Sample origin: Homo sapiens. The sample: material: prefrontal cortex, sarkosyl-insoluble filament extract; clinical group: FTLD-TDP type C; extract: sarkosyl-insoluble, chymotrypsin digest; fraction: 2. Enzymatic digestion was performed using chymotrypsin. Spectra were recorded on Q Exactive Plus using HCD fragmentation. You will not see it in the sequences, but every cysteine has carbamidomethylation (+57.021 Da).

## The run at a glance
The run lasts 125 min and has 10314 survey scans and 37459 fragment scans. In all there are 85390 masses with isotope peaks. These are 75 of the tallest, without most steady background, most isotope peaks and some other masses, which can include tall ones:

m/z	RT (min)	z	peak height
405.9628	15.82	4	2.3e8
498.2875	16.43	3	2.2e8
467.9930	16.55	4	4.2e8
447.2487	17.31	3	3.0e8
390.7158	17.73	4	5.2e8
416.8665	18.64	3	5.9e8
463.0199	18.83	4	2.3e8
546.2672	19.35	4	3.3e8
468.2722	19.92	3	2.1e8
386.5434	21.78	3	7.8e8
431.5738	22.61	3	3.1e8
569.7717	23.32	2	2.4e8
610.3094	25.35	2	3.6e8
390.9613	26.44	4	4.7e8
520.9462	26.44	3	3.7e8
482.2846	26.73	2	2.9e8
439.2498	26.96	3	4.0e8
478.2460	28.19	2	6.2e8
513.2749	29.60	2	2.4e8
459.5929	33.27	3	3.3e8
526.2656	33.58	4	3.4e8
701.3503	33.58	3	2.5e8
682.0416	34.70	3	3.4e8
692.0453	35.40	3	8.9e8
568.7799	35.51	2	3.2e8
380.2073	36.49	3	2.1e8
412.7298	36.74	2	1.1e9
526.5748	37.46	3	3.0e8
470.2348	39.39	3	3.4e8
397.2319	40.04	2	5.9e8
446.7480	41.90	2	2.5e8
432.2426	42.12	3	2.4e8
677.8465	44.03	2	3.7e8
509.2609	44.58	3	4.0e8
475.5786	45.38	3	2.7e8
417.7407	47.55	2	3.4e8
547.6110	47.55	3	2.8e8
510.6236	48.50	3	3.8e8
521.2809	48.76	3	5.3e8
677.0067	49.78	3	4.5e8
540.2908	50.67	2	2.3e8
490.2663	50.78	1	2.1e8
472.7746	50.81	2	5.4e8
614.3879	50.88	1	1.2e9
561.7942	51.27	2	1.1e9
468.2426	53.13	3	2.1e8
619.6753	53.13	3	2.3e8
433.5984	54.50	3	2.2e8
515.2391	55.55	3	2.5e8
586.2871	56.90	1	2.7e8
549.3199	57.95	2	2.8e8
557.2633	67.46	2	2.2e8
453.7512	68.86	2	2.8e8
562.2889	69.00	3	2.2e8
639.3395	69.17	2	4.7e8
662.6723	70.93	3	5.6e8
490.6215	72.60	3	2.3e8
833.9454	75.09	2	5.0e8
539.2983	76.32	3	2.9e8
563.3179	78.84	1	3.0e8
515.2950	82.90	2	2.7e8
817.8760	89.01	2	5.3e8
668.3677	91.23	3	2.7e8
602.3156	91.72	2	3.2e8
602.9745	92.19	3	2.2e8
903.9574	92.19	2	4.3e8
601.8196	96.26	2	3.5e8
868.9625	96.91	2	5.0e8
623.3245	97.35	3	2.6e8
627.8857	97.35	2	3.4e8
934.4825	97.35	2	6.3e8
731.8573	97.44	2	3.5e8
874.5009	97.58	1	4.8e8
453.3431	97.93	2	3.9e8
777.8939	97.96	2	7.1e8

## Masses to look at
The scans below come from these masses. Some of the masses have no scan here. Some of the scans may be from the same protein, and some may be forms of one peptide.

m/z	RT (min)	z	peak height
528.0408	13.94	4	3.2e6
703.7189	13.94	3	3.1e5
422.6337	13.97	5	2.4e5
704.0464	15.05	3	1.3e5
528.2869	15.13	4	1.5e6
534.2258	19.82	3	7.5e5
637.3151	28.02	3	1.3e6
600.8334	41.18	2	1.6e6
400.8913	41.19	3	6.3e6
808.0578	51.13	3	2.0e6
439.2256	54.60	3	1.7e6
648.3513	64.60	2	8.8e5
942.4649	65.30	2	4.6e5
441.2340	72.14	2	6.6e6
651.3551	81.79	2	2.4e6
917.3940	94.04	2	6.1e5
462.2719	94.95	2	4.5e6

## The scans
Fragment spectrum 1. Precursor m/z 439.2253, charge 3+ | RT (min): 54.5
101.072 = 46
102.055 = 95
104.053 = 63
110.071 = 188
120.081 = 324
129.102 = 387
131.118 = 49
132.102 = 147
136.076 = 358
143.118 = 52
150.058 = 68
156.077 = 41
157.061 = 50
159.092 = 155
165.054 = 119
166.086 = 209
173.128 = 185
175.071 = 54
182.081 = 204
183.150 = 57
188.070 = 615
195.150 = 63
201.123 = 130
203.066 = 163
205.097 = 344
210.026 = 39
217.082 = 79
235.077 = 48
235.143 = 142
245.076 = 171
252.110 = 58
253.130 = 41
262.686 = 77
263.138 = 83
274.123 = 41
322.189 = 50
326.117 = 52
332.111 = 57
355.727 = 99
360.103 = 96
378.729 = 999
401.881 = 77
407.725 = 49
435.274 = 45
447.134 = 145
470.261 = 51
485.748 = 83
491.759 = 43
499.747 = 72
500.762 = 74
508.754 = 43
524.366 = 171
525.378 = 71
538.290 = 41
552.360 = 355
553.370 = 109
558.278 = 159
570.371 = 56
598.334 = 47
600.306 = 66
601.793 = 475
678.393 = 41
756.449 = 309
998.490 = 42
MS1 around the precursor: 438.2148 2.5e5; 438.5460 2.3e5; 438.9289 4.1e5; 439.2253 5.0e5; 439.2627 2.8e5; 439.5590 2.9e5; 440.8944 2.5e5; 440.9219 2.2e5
Ions assigned: [(102.055, "imm(E)"), (159.092, "imm(W)"), (173.128, "a2+"), (201.123, "b2+"), (205.097, "y1+"), (332.111, "int SDE"), (360.103, "int DED"), (378.729, "y6++"), (447.134, "int SDED"), (491.759, "y8-H2O++"), (499.747, "b9++"), (500.762, "y8++"), (552.360, "int PRKGI"), (558.278, "y9++"), (601.793, "y10++"), (756.449, "y6+"), (998.490, "b9+")]
Rank 1: LSDEDPRKGIW
Confidence: 99%
Lower-ranked matches: none
Protein: Talin-2 (TLN2, Q9Y4G6)

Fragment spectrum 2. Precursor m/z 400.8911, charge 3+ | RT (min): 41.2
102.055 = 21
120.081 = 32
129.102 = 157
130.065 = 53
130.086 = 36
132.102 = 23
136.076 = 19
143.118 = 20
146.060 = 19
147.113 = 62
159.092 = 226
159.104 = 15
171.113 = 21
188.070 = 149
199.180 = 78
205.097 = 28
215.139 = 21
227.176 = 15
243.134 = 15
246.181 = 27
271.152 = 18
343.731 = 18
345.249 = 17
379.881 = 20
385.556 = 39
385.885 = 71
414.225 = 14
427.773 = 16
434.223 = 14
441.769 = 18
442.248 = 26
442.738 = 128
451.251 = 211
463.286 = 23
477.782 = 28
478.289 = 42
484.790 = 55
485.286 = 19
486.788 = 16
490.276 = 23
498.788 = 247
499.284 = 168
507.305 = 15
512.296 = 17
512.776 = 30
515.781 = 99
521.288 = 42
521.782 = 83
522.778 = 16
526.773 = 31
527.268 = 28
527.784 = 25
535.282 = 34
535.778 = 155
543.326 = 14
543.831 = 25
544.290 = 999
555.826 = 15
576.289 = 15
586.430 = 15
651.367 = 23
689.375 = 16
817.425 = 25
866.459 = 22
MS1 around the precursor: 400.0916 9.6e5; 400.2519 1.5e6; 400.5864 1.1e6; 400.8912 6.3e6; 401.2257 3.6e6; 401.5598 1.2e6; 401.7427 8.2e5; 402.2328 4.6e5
Ions assigned: [(143.118, "a2+"), (159.092, "imm(W)"), (171.113, "b2+"), (205.097, "y1+"), (271.152, "int GGR"), (441.769, "b8++"), (485.286, "int IRTN"), (490.276, "b9-NH3++"), (498.788, "b9++"), (512.296, "b5+"), (515.781, "y8++"), (535.282, "y9-H2O++"), (535.778, "y9-NH3++"), (544.290, "y9++"), (576.289, "y4+"), (689.375, "y5+"), (817.425, "y6+")]
Rank 1: LGGRQIRTNW
Confidence: 99%
Lower-ranked matches: none
Protein: Nucleolysin TIAR (TIAL1, Q01085) (or a close relative)

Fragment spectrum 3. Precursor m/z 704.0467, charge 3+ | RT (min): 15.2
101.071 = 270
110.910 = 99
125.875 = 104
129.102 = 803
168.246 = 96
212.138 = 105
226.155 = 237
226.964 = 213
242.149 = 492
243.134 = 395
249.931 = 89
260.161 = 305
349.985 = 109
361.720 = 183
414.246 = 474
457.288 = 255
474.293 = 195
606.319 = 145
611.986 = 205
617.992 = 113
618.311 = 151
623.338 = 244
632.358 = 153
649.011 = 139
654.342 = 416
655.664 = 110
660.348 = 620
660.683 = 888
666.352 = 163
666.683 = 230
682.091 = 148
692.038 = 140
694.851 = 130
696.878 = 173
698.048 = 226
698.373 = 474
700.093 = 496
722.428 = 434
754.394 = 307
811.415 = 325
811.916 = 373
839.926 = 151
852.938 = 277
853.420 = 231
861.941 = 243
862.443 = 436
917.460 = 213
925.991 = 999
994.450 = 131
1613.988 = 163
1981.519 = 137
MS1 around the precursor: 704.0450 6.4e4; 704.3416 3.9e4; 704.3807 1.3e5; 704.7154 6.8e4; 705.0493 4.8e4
Ions assigned: [(101.071, "imm(Q)"), (242.149, "y2-H2O+"), (243.134, "y2-NH3+"), (260.161, "y2+"), (361.720, "b7++"), (457.288, "b4+"), (474.293, "b9++"), (632.358, "b12++"), (694.851, "y12++"), (696.878, "b13++"), (698.048, "precursor-H2O+++"), (698.373, "precursor-NH3+++"), (722.428, "b7+"), (754.394, "b14++"), (811.415, "b15++"), (811.916, "b15++ isotope"), (852.938, "b16-H2O++"), (853.420, "b16-NH3++"), (861.941, "b16++"), (862.443, "b16++ isotope"), (917.460, "b17-NH3++"), (925.991, "b17++")]
Rank 1: ATRKPPAPKSTQEN[Deamidated]NTKQL
Confidence: 90%
Lower-ranked matches: ATRKPPAPKSTQENN[Deamidated]TKQL [5%]
Too few site-determining ions to place the modification firmly.
Protein: Nucleolysin TIAR (TIAL1, Q01085)

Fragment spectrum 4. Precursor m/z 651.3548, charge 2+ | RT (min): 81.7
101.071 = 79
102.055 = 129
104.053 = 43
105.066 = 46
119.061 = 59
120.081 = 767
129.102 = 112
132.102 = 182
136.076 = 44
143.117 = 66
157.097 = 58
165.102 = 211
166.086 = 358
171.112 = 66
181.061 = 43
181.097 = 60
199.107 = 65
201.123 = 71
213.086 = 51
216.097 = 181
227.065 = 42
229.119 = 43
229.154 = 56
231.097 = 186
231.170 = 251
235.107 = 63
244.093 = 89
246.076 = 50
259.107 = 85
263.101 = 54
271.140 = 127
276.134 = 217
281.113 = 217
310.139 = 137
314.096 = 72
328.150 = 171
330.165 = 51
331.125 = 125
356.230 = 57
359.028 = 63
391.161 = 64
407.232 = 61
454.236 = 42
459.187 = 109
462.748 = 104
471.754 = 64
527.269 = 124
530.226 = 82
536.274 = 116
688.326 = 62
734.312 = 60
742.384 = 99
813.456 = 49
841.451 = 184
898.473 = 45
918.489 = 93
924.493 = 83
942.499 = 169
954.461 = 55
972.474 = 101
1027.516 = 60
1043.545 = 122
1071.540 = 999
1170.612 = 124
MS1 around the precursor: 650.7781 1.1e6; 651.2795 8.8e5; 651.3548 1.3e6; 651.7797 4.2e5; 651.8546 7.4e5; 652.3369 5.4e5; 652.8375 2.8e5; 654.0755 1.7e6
Ions assigned: [(102.055, "imm(E)"), (129.102, "a2+"), (132.102, "y1+"), (157.097, "b2+"), (231.170, "y2+"), (271.140, "b3+"), (330.165, "int VTE"), (462.748, "b9-H2O++"), (471.754, "b9++"), (527.269, "b10-H2O++"), (536.274, "b10++"), (742.384, "b7+"), (813.456, "a8+"), (841.451, "b8+"), (918.489, "y8+"), (924.493, "b9-H2O+"), (942.499, "b9+"), (1043.545, "a10+"), (1071.540, "b10+"), (1170.612, "b11+")]
Rank 1: VGNLSRDVTEVL
Confidence: 99%
Lower-ranked matches: none
Protein: Nucleolysin TIAR (TIAL1, Q01085)

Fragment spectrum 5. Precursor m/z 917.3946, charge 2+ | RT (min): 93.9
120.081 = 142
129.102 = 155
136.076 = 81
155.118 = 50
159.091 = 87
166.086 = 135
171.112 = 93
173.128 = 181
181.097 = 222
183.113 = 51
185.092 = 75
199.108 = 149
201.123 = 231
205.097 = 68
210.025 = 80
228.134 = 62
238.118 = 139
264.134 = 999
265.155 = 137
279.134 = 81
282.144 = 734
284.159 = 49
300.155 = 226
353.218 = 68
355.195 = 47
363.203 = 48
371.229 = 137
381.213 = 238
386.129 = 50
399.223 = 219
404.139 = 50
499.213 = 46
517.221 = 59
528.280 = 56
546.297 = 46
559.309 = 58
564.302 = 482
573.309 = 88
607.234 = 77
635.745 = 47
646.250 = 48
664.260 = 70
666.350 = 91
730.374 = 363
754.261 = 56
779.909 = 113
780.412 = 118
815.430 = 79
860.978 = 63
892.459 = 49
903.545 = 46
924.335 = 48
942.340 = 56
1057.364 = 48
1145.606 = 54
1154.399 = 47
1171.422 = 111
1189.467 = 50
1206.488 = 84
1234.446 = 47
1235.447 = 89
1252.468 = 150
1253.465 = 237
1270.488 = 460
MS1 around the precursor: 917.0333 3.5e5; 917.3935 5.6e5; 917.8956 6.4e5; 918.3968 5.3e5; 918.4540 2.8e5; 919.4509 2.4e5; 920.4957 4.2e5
Ions assigned: [(120.081, "imm(F)"), (136.076, "imm(Y)"), (166.086, "y1+"), (265.155, "y2+"), (282.144, "int PTT-H2O"), (300.155, "int PTT"), (386.129, "b5-H2O+"), (399.223, "int VPTT"), (404.139, "b5+"), (499.213, "b6-H2O+"), (517.221, "b6+"), (546.297, "y5-H2O+"), (564.302, "y5+"), (646.250, "b7-H2O+"), (664.260, "b7+"), (924.335, "b9-H2O+"), (942.340, "b9+"), (1057.364, "b10+"), (1154.399, "b11-NH3+"), (1171.422, "b11+"), (1206.488, "b12-CH4SO+"), (1252.468, "b12-H2O+"), (1253.465, "b12-NH3+"), (1270.488, "b12+")]
Rank 1: GGSSDLM[Oxidation]DYDNVPTTVF
Confidence: 99%
Lower-ranked matches: none
Protein: Thioredoxin reductase 2, mitochondrial (TXNRD2, Q9NNW7)

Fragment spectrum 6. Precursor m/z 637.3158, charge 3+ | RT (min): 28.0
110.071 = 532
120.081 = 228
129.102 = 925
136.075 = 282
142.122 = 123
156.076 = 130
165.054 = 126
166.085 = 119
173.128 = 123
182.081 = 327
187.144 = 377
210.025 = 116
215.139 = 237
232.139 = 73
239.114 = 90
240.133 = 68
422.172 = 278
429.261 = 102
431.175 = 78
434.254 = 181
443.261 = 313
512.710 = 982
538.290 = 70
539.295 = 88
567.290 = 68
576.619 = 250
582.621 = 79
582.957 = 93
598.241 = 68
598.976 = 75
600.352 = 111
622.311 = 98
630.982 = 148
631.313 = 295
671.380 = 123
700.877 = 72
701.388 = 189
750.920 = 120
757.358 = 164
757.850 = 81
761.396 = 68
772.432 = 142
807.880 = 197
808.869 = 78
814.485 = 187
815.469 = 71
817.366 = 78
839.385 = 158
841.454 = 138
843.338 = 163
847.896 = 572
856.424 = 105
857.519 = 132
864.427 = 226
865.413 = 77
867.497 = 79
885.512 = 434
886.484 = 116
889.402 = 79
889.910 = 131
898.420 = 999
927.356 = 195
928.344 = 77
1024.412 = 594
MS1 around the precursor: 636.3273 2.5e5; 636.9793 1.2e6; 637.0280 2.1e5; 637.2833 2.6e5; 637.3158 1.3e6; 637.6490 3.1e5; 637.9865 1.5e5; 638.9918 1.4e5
Ions assigned: [(136.075, "imm(Y)"), (182.081, "y1+"), (187.144, "a2+"), (215.139, "b2+"), (434.254, "b8-H2O++"), (443.261, "b8++"), (512.710, "y8++"), (839.385, "y14-NH3++"), (847.896, "y14++"), (857.519, "a8+"), (864.427, "b15++"), (867.497, "b8-H2O+"), (885.512, "b8+"), (889.910, "y15-NH3++"), (898.420, "y15++"), (927.356, "y7+"), (1024.412, "y8+")]
Rank 1: ITSIRDKAPGQRECDY isolated at M+1
Confidence: 90%
Lower-ranked matches: none
Protein: Talin-2 (TLN2, Q9Y4G6)

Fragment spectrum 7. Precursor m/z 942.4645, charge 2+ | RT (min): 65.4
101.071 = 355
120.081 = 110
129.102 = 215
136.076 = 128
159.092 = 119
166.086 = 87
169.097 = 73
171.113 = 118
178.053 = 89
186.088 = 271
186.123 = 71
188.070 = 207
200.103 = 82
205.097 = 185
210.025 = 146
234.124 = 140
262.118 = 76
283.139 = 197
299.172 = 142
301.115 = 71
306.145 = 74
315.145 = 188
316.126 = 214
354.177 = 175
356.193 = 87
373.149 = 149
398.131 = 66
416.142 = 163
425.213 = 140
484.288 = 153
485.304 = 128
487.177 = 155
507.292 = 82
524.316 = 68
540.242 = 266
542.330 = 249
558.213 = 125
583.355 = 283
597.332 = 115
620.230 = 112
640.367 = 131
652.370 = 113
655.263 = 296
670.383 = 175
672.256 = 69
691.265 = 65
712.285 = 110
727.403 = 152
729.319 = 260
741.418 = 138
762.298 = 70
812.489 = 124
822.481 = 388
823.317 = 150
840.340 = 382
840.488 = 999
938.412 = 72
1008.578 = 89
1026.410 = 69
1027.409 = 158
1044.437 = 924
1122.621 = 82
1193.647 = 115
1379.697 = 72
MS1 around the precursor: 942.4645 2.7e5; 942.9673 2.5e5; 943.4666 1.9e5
Ions assigned: [(101.071, "imm(Q)"), (159.092, "imm(W)"), (169.097, "int PA"), (171.113, "b2+"), (186.088, "int QG"), (186.123, "int GK"), (200.103, "int AQ"), (205.097, "y1+"), (283.139, "int PAN"), (299.172, "b3+"), (301.115, "int DGQ"), (315.145, "y2-H2O+"), (316.126, "y2-NH3+"), (354.177, "int PANA"), (356.193, "b4+"), (373.149, "y3-NH3+"), (416.142, "int DDGQ"), (425.213, "int PANAA"), (484.288, "b5+"), (540.242, "int PANAAD"), (583.355, "b6+"), (597.332, "b13++"), (620.230, "y5+"), (640.367, "b7+"), (691.265, "y6+"), (727.403, "b8+"), (762.298, "y7+"), (822.481, "b9-H2O+"), (840.488, "b9+"), (1008.578, "b11+"), (1026.410, "y10-H2O+"), (1027.409, "y10-NH3+"), (1044.437, "y10+"), (1122.621, "b12+"), (1193.647, "b13+")]
Rank 1: VAQGKVGSIPANAADDGQW
Confidence: 99%
Lower-ranked matches: none
Protein: Talin-2 (TLN2, Q9Y4G6)

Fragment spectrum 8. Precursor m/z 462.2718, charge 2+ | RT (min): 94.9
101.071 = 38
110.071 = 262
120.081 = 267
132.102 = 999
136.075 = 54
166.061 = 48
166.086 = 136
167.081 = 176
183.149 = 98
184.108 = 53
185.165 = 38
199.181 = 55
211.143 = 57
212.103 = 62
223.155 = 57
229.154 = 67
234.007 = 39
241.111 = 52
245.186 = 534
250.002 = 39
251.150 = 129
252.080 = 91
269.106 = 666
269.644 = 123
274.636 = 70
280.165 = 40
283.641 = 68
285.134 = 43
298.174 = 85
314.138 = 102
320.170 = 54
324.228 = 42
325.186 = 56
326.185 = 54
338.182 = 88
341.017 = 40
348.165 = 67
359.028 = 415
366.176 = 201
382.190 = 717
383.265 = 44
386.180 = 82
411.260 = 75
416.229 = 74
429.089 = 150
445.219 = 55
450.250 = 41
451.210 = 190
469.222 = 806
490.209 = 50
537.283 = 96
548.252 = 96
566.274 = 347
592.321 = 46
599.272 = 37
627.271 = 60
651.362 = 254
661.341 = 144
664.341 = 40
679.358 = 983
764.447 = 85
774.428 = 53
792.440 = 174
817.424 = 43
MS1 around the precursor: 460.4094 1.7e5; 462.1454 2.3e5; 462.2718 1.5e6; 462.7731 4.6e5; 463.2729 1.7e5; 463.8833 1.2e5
Ions assigned: [(110.071, "imm(H)"), (132.102, "y1+"), (183.149, "int PI-CO"), (211.143, "int PI"), (223.155, "int HL-CO"), (241.111, "a2+"), (245.186, "y2+"), (251.150, "int HL"), (269.106, "b2+"), (274.636, "b5-H2O++"), (280.165, "int LSP-H2O"), (283.641, "b5++"), (298.174, "int LSP"), (320.170, "int HLS-H2O"), (324.228, "int PIL"), (338.182, "int HLS"), (382.190, "b3+"), (411.260, "int LSPI"), (451.210, "b4-H2O+"), (469.222, "b4+"), (566.274, "b5+"), (651.362, "a6+"), (661.341, "b6-H2O+"), (679.358, "b6+"), (764.447, "a7+"), (774.428, "b7-H2O+"), (792.440, "b7+")]
Rank 1: MHLSPILL
Confidence: 95%
Lower-ranked matches: none
Protein: NADH-ubiquinone oxidoreductase chain 4 (MT-ND4, P03905)

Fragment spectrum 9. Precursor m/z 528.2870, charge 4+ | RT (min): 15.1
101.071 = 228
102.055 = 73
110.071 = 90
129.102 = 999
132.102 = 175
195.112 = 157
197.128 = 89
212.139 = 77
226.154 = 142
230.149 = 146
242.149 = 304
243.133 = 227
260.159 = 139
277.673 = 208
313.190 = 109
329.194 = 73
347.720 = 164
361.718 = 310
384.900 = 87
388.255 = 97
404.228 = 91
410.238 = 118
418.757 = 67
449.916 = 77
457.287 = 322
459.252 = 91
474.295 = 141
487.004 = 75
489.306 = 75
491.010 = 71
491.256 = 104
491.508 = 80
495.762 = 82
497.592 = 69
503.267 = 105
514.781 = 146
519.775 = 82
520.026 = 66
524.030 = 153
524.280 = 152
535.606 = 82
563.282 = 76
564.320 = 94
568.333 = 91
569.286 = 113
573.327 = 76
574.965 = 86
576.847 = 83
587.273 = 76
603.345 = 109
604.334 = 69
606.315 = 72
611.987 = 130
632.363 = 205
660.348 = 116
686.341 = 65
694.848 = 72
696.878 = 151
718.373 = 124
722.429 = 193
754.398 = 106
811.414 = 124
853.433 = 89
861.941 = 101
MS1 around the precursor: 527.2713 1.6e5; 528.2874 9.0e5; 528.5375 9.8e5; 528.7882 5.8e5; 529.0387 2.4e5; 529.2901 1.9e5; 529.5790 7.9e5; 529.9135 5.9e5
Same neutral mass as scan 3, in a different charge state and at about the same time. The peaks in common include scan 3's b9++, b12++, b13++, b14++, b15++, b16++, y2+ and y12++.
Ions assigned: [(101.071, "imm(Q)"), (102.055, "imm(E)"), (132.102, "y1+"), (195.112, "int PP"), (212.139, "int TK-H2O"), (226.154, "int KP"), (230.149, "int TK"), (242.149, "y2-H2O+"), (243.133, "y2-NH3+"), (260.159, "y2+"), (277.673, "b5++"), (329.194, "b3+"), (361.718, "b7++"), (388.255, "y3+"), (410.238, "b8++"), (457.287, "b4+"), (474.295, "b9++"), (489.306, "y4+"), (503.267, "b14+++"), (524.030, "precursor-NH3++++"), (524.280, "precursor-NH3++++ isotope"), (568.333, "b11++"), (574.965, "b16+++"), (603.345, "y5+"), (632.363, "b12++"), (660.348, "b18+++"), (686.341, "y12-NH3++"), (694.848, "y12++"), (696.878, "b13++"), (718.373, "y6+"), (722.429, "b7+"), (754.398, "b14++"), (811.414, "b15++"), (853.433, "b16-NH3++"), (861.941, "b16++")]
Rank 1: ATRKPPAPKSTQEN[Deamidated]NTKQL
Confidence: 85%
Lower-ranked matches: ATRKPPAPKSTQENN[Deamidated]TKQL [10%]
Too few site-determining ions to place the modification firmly.
Protein: Nucleolysin TIAR (TIAL1, Q01085)

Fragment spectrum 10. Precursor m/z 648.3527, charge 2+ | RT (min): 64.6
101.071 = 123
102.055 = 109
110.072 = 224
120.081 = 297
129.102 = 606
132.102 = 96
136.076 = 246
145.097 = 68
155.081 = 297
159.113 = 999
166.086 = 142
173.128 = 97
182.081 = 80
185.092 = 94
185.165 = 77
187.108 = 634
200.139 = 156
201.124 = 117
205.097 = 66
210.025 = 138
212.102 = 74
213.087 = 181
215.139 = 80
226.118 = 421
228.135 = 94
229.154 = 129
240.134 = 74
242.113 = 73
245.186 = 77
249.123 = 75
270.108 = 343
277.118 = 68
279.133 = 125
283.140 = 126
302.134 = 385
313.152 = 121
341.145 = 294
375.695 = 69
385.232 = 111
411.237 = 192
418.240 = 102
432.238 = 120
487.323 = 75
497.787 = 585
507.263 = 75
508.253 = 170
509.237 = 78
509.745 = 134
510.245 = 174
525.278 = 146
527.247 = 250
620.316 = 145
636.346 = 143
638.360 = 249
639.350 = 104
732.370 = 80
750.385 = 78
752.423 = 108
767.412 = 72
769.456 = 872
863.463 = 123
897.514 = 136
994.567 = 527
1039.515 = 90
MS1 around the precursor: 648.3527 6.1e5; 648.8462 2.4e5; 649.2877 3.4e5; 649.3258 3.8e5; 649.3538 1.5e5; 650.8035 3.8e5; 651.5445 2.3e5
Ions assigned: [(132.102, "y1+"), (155.081, "int PG"), (159.113, "a2+"), (185.092, "int DP-CO"), (187.108, "b2+"), (200.139, "int AK"), (212.102, "int PN"), (213.087, "int DP"), (226.118, "int PGA"), (228.135, "int NL"), (245.186, "y2+"), (270.108, "int DPG"), (283.140, "int APN"), (302.134, "b3+"), (341.145, "int DPGA"), (385.232, "y7++"), (411.237, "int PNAK"), (487.323, "y4+"), (497.787, "y10++"), (508.253, "int PGAPNA"), (509.237, "b6-H2O+"), (525.278, "int PNAKN"), (527.247, "b6+"), (638.360, "int PNAKNL"), (639.350, "precursor-H2O++"), (752.423, "y7-NH3+"), (769.456, "y7+"), (897.514, "y9+"), (994.567, "y10+")]
Rank 1: SVDPGAPNAKNLL
Confidence: 99%
Lower-ranked matches: none
Protein: Talin-2 (TLN2, Q9Y4G6)

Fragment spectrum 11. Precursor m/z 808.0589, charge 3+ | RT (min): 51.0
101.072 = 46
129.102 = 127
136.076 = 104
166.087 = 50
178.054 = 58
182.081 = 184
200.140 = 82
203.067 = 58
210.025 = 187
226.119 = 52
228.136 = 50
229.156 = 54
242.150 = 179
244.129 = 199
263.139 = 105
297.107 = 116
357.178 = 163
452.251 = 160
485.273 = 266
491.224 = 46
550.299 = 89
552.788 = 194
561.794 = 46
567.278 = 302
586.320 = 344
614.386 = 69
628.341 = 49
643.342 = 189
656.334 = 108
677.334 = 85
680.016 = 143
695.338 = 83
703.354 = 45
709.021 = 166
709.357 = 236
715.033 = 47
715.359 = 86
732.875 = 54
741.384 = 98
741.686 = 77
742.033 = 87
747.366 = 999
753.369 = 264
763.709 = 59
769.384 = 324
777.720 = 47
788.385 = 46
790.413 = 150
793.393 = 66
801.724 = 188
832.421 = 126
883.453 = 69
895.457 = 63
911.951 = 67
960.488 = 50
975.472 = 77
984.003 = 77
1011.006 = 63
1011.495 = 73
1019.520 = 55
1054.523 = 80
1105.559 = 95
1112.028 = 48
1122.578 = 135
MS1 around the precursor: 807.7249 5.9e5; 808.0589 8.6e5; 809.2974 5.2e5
Ions assigned: [(101.072, "imm(Q)"), (136.076, "imm(Y)"), (182.081, "y1+"), (297.107, "y2+"), (628.341, "b10++"), (715.359, "b6+"), (732.875, "b12-NH3++"), (741.384, "b12++"), (769.384, "y20+++"), (801.724, "precursor-H2O+++"), (832.421, "b14-NH3++"), (984.003, "b17++"), (1011.006, "b18-NH3++"), (1019.520, "b18++"), (1054.523, "b19-NH3++"), (1112.028, "b20-NH3++")]
Rank 1: DACRVIRERVPEAQTGQASDY isolated at M+1
Confidence: 90%
Lower-ranked matches: none
Protein: Talin-2 (TLN2, Q9Y4G6)

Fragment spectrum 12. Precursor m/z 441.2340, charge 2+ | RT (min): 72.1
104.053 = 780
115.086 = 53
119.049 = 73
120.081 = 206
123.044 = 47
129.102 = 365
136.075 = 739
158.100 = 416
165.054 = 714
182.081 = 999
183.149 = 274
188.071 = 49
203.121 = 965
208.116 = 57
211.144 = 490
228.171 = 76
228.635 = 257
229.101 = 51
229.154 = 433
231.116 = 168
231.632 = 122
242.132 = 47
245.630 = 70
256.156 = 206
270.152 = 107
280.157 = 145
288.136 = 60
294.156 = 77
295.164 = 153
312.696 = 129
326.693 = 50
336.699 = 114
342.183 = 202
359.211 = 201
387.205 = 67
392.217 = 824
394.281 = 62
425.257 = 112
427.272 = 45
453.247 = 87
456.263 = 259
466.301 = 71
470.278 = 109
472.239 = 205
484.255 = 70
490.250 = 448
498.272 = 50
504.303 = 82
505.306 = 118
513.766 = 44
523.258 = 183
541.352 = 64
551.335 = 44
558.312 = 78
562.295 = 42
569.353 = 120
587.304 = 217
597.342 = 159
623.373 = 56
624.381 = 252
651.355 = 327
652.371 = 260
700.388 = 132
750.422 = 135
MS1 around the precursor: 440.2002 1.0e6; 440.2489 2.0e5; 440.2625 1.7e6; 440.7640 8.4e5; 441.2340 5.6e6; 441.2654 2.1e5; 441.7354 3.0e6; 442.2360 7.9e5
Ions assigned: [(104.053, "imm(M)"), (136.075, "imm(Y)"), (182.081, "y1+"), (183.149, "int PL-CO"), (203.121, "a2+"), (211.144, "int PL"), (228.171, "int VK"), (229.101, "int MP"), (231.116, "b2+"), (245.630, "b4++"), (294.156, "b5++"), (295.164, "y2+"), (342.183, "b3-NH3+"), (359.211, "b3+"), (392.217, "y3+"), (456.263, "int VKMP"), (470.278, "int KMPL"), (472.239, "b4-H2O+"), (490.250, "b4+"), (523.258, "y4+"), (587.304, "b5+"), (651.355, "y5+"), (700.388, "b6+"), (750.422, "y6+")]
Rank 1: MVKMPLY
Confidence: 99%
Lower-ranked matches: none
Protein: NADH-ubiquinone oxidoreductase chain 4 (MT-ND4, P03905)

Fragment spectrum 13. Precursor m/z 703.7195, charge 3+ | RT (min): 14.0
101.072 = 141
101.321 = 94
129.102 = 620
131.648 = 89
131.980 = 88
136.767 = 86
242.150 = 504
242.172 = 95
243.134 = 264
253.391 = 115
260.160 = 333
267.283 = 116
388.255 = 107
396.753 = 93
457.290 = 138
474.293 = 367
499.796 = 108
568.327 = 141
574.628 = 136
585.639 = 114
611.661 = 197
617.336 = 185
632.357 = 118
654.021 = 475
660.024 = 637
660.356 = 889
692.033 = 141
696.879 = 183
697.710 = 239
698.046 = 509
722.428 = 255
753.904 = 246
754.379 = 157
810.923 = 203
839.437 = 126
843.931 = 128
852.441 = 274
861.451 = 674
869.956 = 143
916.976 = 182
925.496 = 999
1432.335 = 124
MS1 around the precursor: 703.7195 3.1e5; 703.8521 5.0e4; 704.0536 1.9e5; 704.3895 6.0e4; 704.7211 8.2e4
Against scan 3, the neutral mass is about 0.98 Da lighter. The peaks in common include scan 3's b4+, b7+, b9++, b12++, b13++ and y2+. Moved by the same mass, divided by the ion's charge: that scan's b14++ to 753.904, b15++ to 810.923, b16++ to 861.451, b17++ to 925.496.
Ions assigned: [(101.072, "imm(Q)"), (242.150, "y2-H2O+"), (243.134, "y2-NH3+"), (260.160, "y2+"), (388.255, "y3+"), (457.290, "b4+"), (474.293, "b9++"), (568.327, "b11++"), (632.357, "b12++"), (696.879, "b13++"), (697.710, "precursor-H2O+++"), (698.046, "precursor-NH3+++"), (722.428, "b7+"), (753.904, "b14++"), (810.923, "b15++"), (852.441, "b16-H2O++"), (861.451, "b16++"), (916.976, "b17-NH3++"), (925.496, "b17++")]
Rank 1: ATRKPPAPKSTQENNTKQL
Confidence: 99%
Lower-ranked matches: none
Protein: Nucleolysin TIAR (TIAL1, Q01085)

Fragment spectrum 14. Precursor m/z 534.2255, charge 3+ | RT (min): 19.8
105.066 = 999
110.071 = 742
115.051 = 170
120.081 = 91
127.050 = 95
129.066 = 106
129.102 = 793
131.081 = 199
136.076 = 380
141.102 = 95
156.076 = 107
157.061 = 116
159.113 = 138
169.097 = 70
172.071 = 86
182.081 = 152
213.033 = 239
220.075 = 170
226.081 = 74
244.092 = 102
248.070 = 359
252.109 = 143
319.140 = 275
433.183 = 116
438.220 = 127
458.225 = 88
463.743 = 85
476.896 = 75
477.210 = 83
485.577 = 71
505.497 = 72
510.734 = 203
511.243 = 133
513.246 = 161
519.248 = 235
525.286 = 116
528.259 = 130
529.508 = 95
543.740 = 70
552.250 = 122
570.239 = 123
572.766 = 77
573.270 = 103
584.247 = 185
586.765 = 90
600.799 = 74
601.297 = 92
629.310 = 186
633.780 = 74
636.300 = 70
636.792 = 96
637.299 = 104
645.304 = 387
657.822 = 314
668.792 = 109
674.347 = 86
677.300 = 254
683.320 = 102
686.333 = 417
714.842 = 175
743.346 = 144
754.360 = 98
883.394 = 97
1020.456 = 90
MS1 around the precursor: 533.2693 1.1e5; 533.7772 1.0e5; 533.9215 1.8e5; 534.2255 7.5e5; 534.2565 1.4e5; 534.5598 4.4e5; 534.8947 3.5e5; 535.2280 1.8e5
Ions assigned: [(110.071, "imm(H)"), (136.076, "imm(Y)"), (182.081, "y1+"), (220.075, "a2+"), (248.070, "b2+"), (319.140, "y2+"), (433.183, "y3+"), (510.734, "y8++"), (552.250, "y9-CH4SO++"), (570.239, "y4+"), (584.247, "y9++"), (633.780, "y10++"), (645.304, "y11-CH4SO++"), (668.792, "y11-NH3++"), (677.300, "y11++"), (683.320, "y5+"), (754.360, "y6+"), (883.394, "y7+"), (1020.456, "y8+")]
Rank 1: SCSVM[Oxidation]HEALHNHY
Confidence: 99%
Lower-ranked matches: none
Protein: Immunoglobulin heavy constant gamma 2 (IGHG2, P01859) (or a close relative)

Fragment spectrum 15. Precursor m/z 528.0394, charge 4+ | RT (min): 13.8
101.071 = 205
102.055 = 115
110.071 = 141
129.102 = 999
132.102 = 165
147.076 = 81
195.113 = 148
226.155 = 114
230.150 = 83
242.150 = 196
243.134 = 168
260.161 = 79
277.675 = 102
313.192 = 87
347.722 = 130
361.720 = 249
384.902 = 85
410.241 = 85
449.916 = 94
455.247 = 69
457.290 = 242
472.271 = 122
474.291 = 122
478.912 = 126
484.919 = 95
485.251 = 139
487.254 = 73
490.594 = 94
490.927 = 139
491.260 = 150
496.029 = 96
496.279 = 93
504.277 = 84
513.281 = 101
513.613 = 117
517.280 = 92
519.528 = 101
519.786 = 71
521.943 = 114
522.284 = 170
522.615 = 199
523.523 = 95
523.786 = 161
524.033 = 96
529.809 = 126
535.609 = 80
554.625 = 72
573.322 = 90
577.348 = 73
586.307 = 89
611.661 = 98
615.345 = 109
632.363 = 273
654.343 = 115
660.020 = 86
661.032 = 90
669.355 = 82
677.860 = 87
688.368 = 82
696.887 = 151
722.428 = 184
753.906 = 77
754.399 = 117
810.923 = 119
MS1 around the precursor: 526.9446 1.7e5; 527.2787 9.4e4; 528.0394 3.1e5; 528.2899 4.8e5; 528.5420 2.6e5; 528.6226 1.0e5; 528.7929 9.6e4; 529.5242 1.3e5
Same neutral mass as scan 13, at another charge and at about the same time. Recurring here: scan 13's b4+, b7+, b9++, b12++, b13++, b14++, b15++ and y2+.
Ions assigned: [(101.071, "imm(Q)"), (102.055, "imm(E)"), (132.102, "y1+"), (242.150, "y2-H2O+"), (243.134, "y2-NH3+"), (260.161, "y2+"), (277.675, "b5++"), (361.720, "b7++"), (410.241, "b8++"), (457.290, "b4+"), (472.271, "y4-NH3+"), (474.291, "b9++"), (523.786, "precursor-NH3++++"), (524.033, "precursor-NH3++++ isotope"), (632.363, "b12++"), (660.020, "b18+++"), (688.368, "b13-NH3++"), (696.887, "b13++"), (722.428, "b7+"), (753.906, "b14++"), (810.923, "b15++")]
Rank 1: ATRKPPAPKSTQENNTKQL
Confidence: 99%
Lower-ranked matches: none
Protein: Nucleolysin TIAR (TIAL1, Q01085)

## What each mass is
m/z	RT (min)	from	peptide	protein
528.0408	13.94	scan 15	ATRKPPAPKSTQENNTKQL	TIAL1
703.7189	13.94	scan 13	ATRKPPAPKSTQENNTKQL	TIAL1
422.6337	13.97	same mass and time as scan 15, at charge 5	ATRKPPAPKSTQENNTKQL	TIAL1
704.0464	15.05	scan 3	ATRKPPAPKSTQEN[Deamidated]NTKQL (site uncertain)	TIAL1
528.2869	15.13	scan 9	ATRKPPAPKSTQEN[Deamidated]NTKQL (site uncertain)	TIAL1
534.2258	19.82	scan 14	SCSVM[Oxidation]HEALHNHY	IGHG2 (or a close relative)
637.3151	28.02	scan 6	ITSIRDKAPGQRECDY isolated at M+1	TLN2
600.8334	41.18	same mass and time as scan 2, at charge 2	LGGRQIRTNW	TIAL1 (or a close relative)
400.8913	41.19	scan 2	LGGRQIRTNW	TIAL1 (or a close relative)
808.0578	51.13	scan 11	DACRVIRERVPEAQTGQASDY isolated at M+1	TLN2
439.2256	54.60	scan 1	LSDEDPRKGIW	TLN2
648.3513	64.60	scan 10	SVDPGAPNAKNLL	TLN2
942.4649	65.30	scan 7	VAQGKVGSIPANAADDGQW	TLN2
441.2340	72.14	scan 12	MVKMPLY	MT-ND4
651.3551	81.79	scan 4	VGNLSRDVTEVL	TIAL1
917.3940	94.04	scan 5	GGSSDLM[Oxidation]DYDNVPTTVF	TXNRD2
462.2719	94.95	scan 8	MHLSPILL	MT-ND4

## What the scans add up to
- Scans 1, 6, 7, 10 and 11: 5 peptides of Talin-2 (TLN2, Q9Y4G6). These scans cover residues 29-49, 53-63, 1325-1337, 1650-1665 and 2372-2390 of its 2542 residues.
- Scans 2, 3, 4, 9, 13 and 15: 3 peptides of Nucleolysin TIAR (TIAL1, Q01085). These scans cover residues 13-24 and 163-191 of its 375 residues. 1 of the peptides could also come from a close relative.
- Scans 8 and 12: 2 peptides of NADH-ubiquinone oxidoreductase chain 4 (MT-ND4, P03905). These scans cover residues 204-210 and 439-446 of its 459 residues.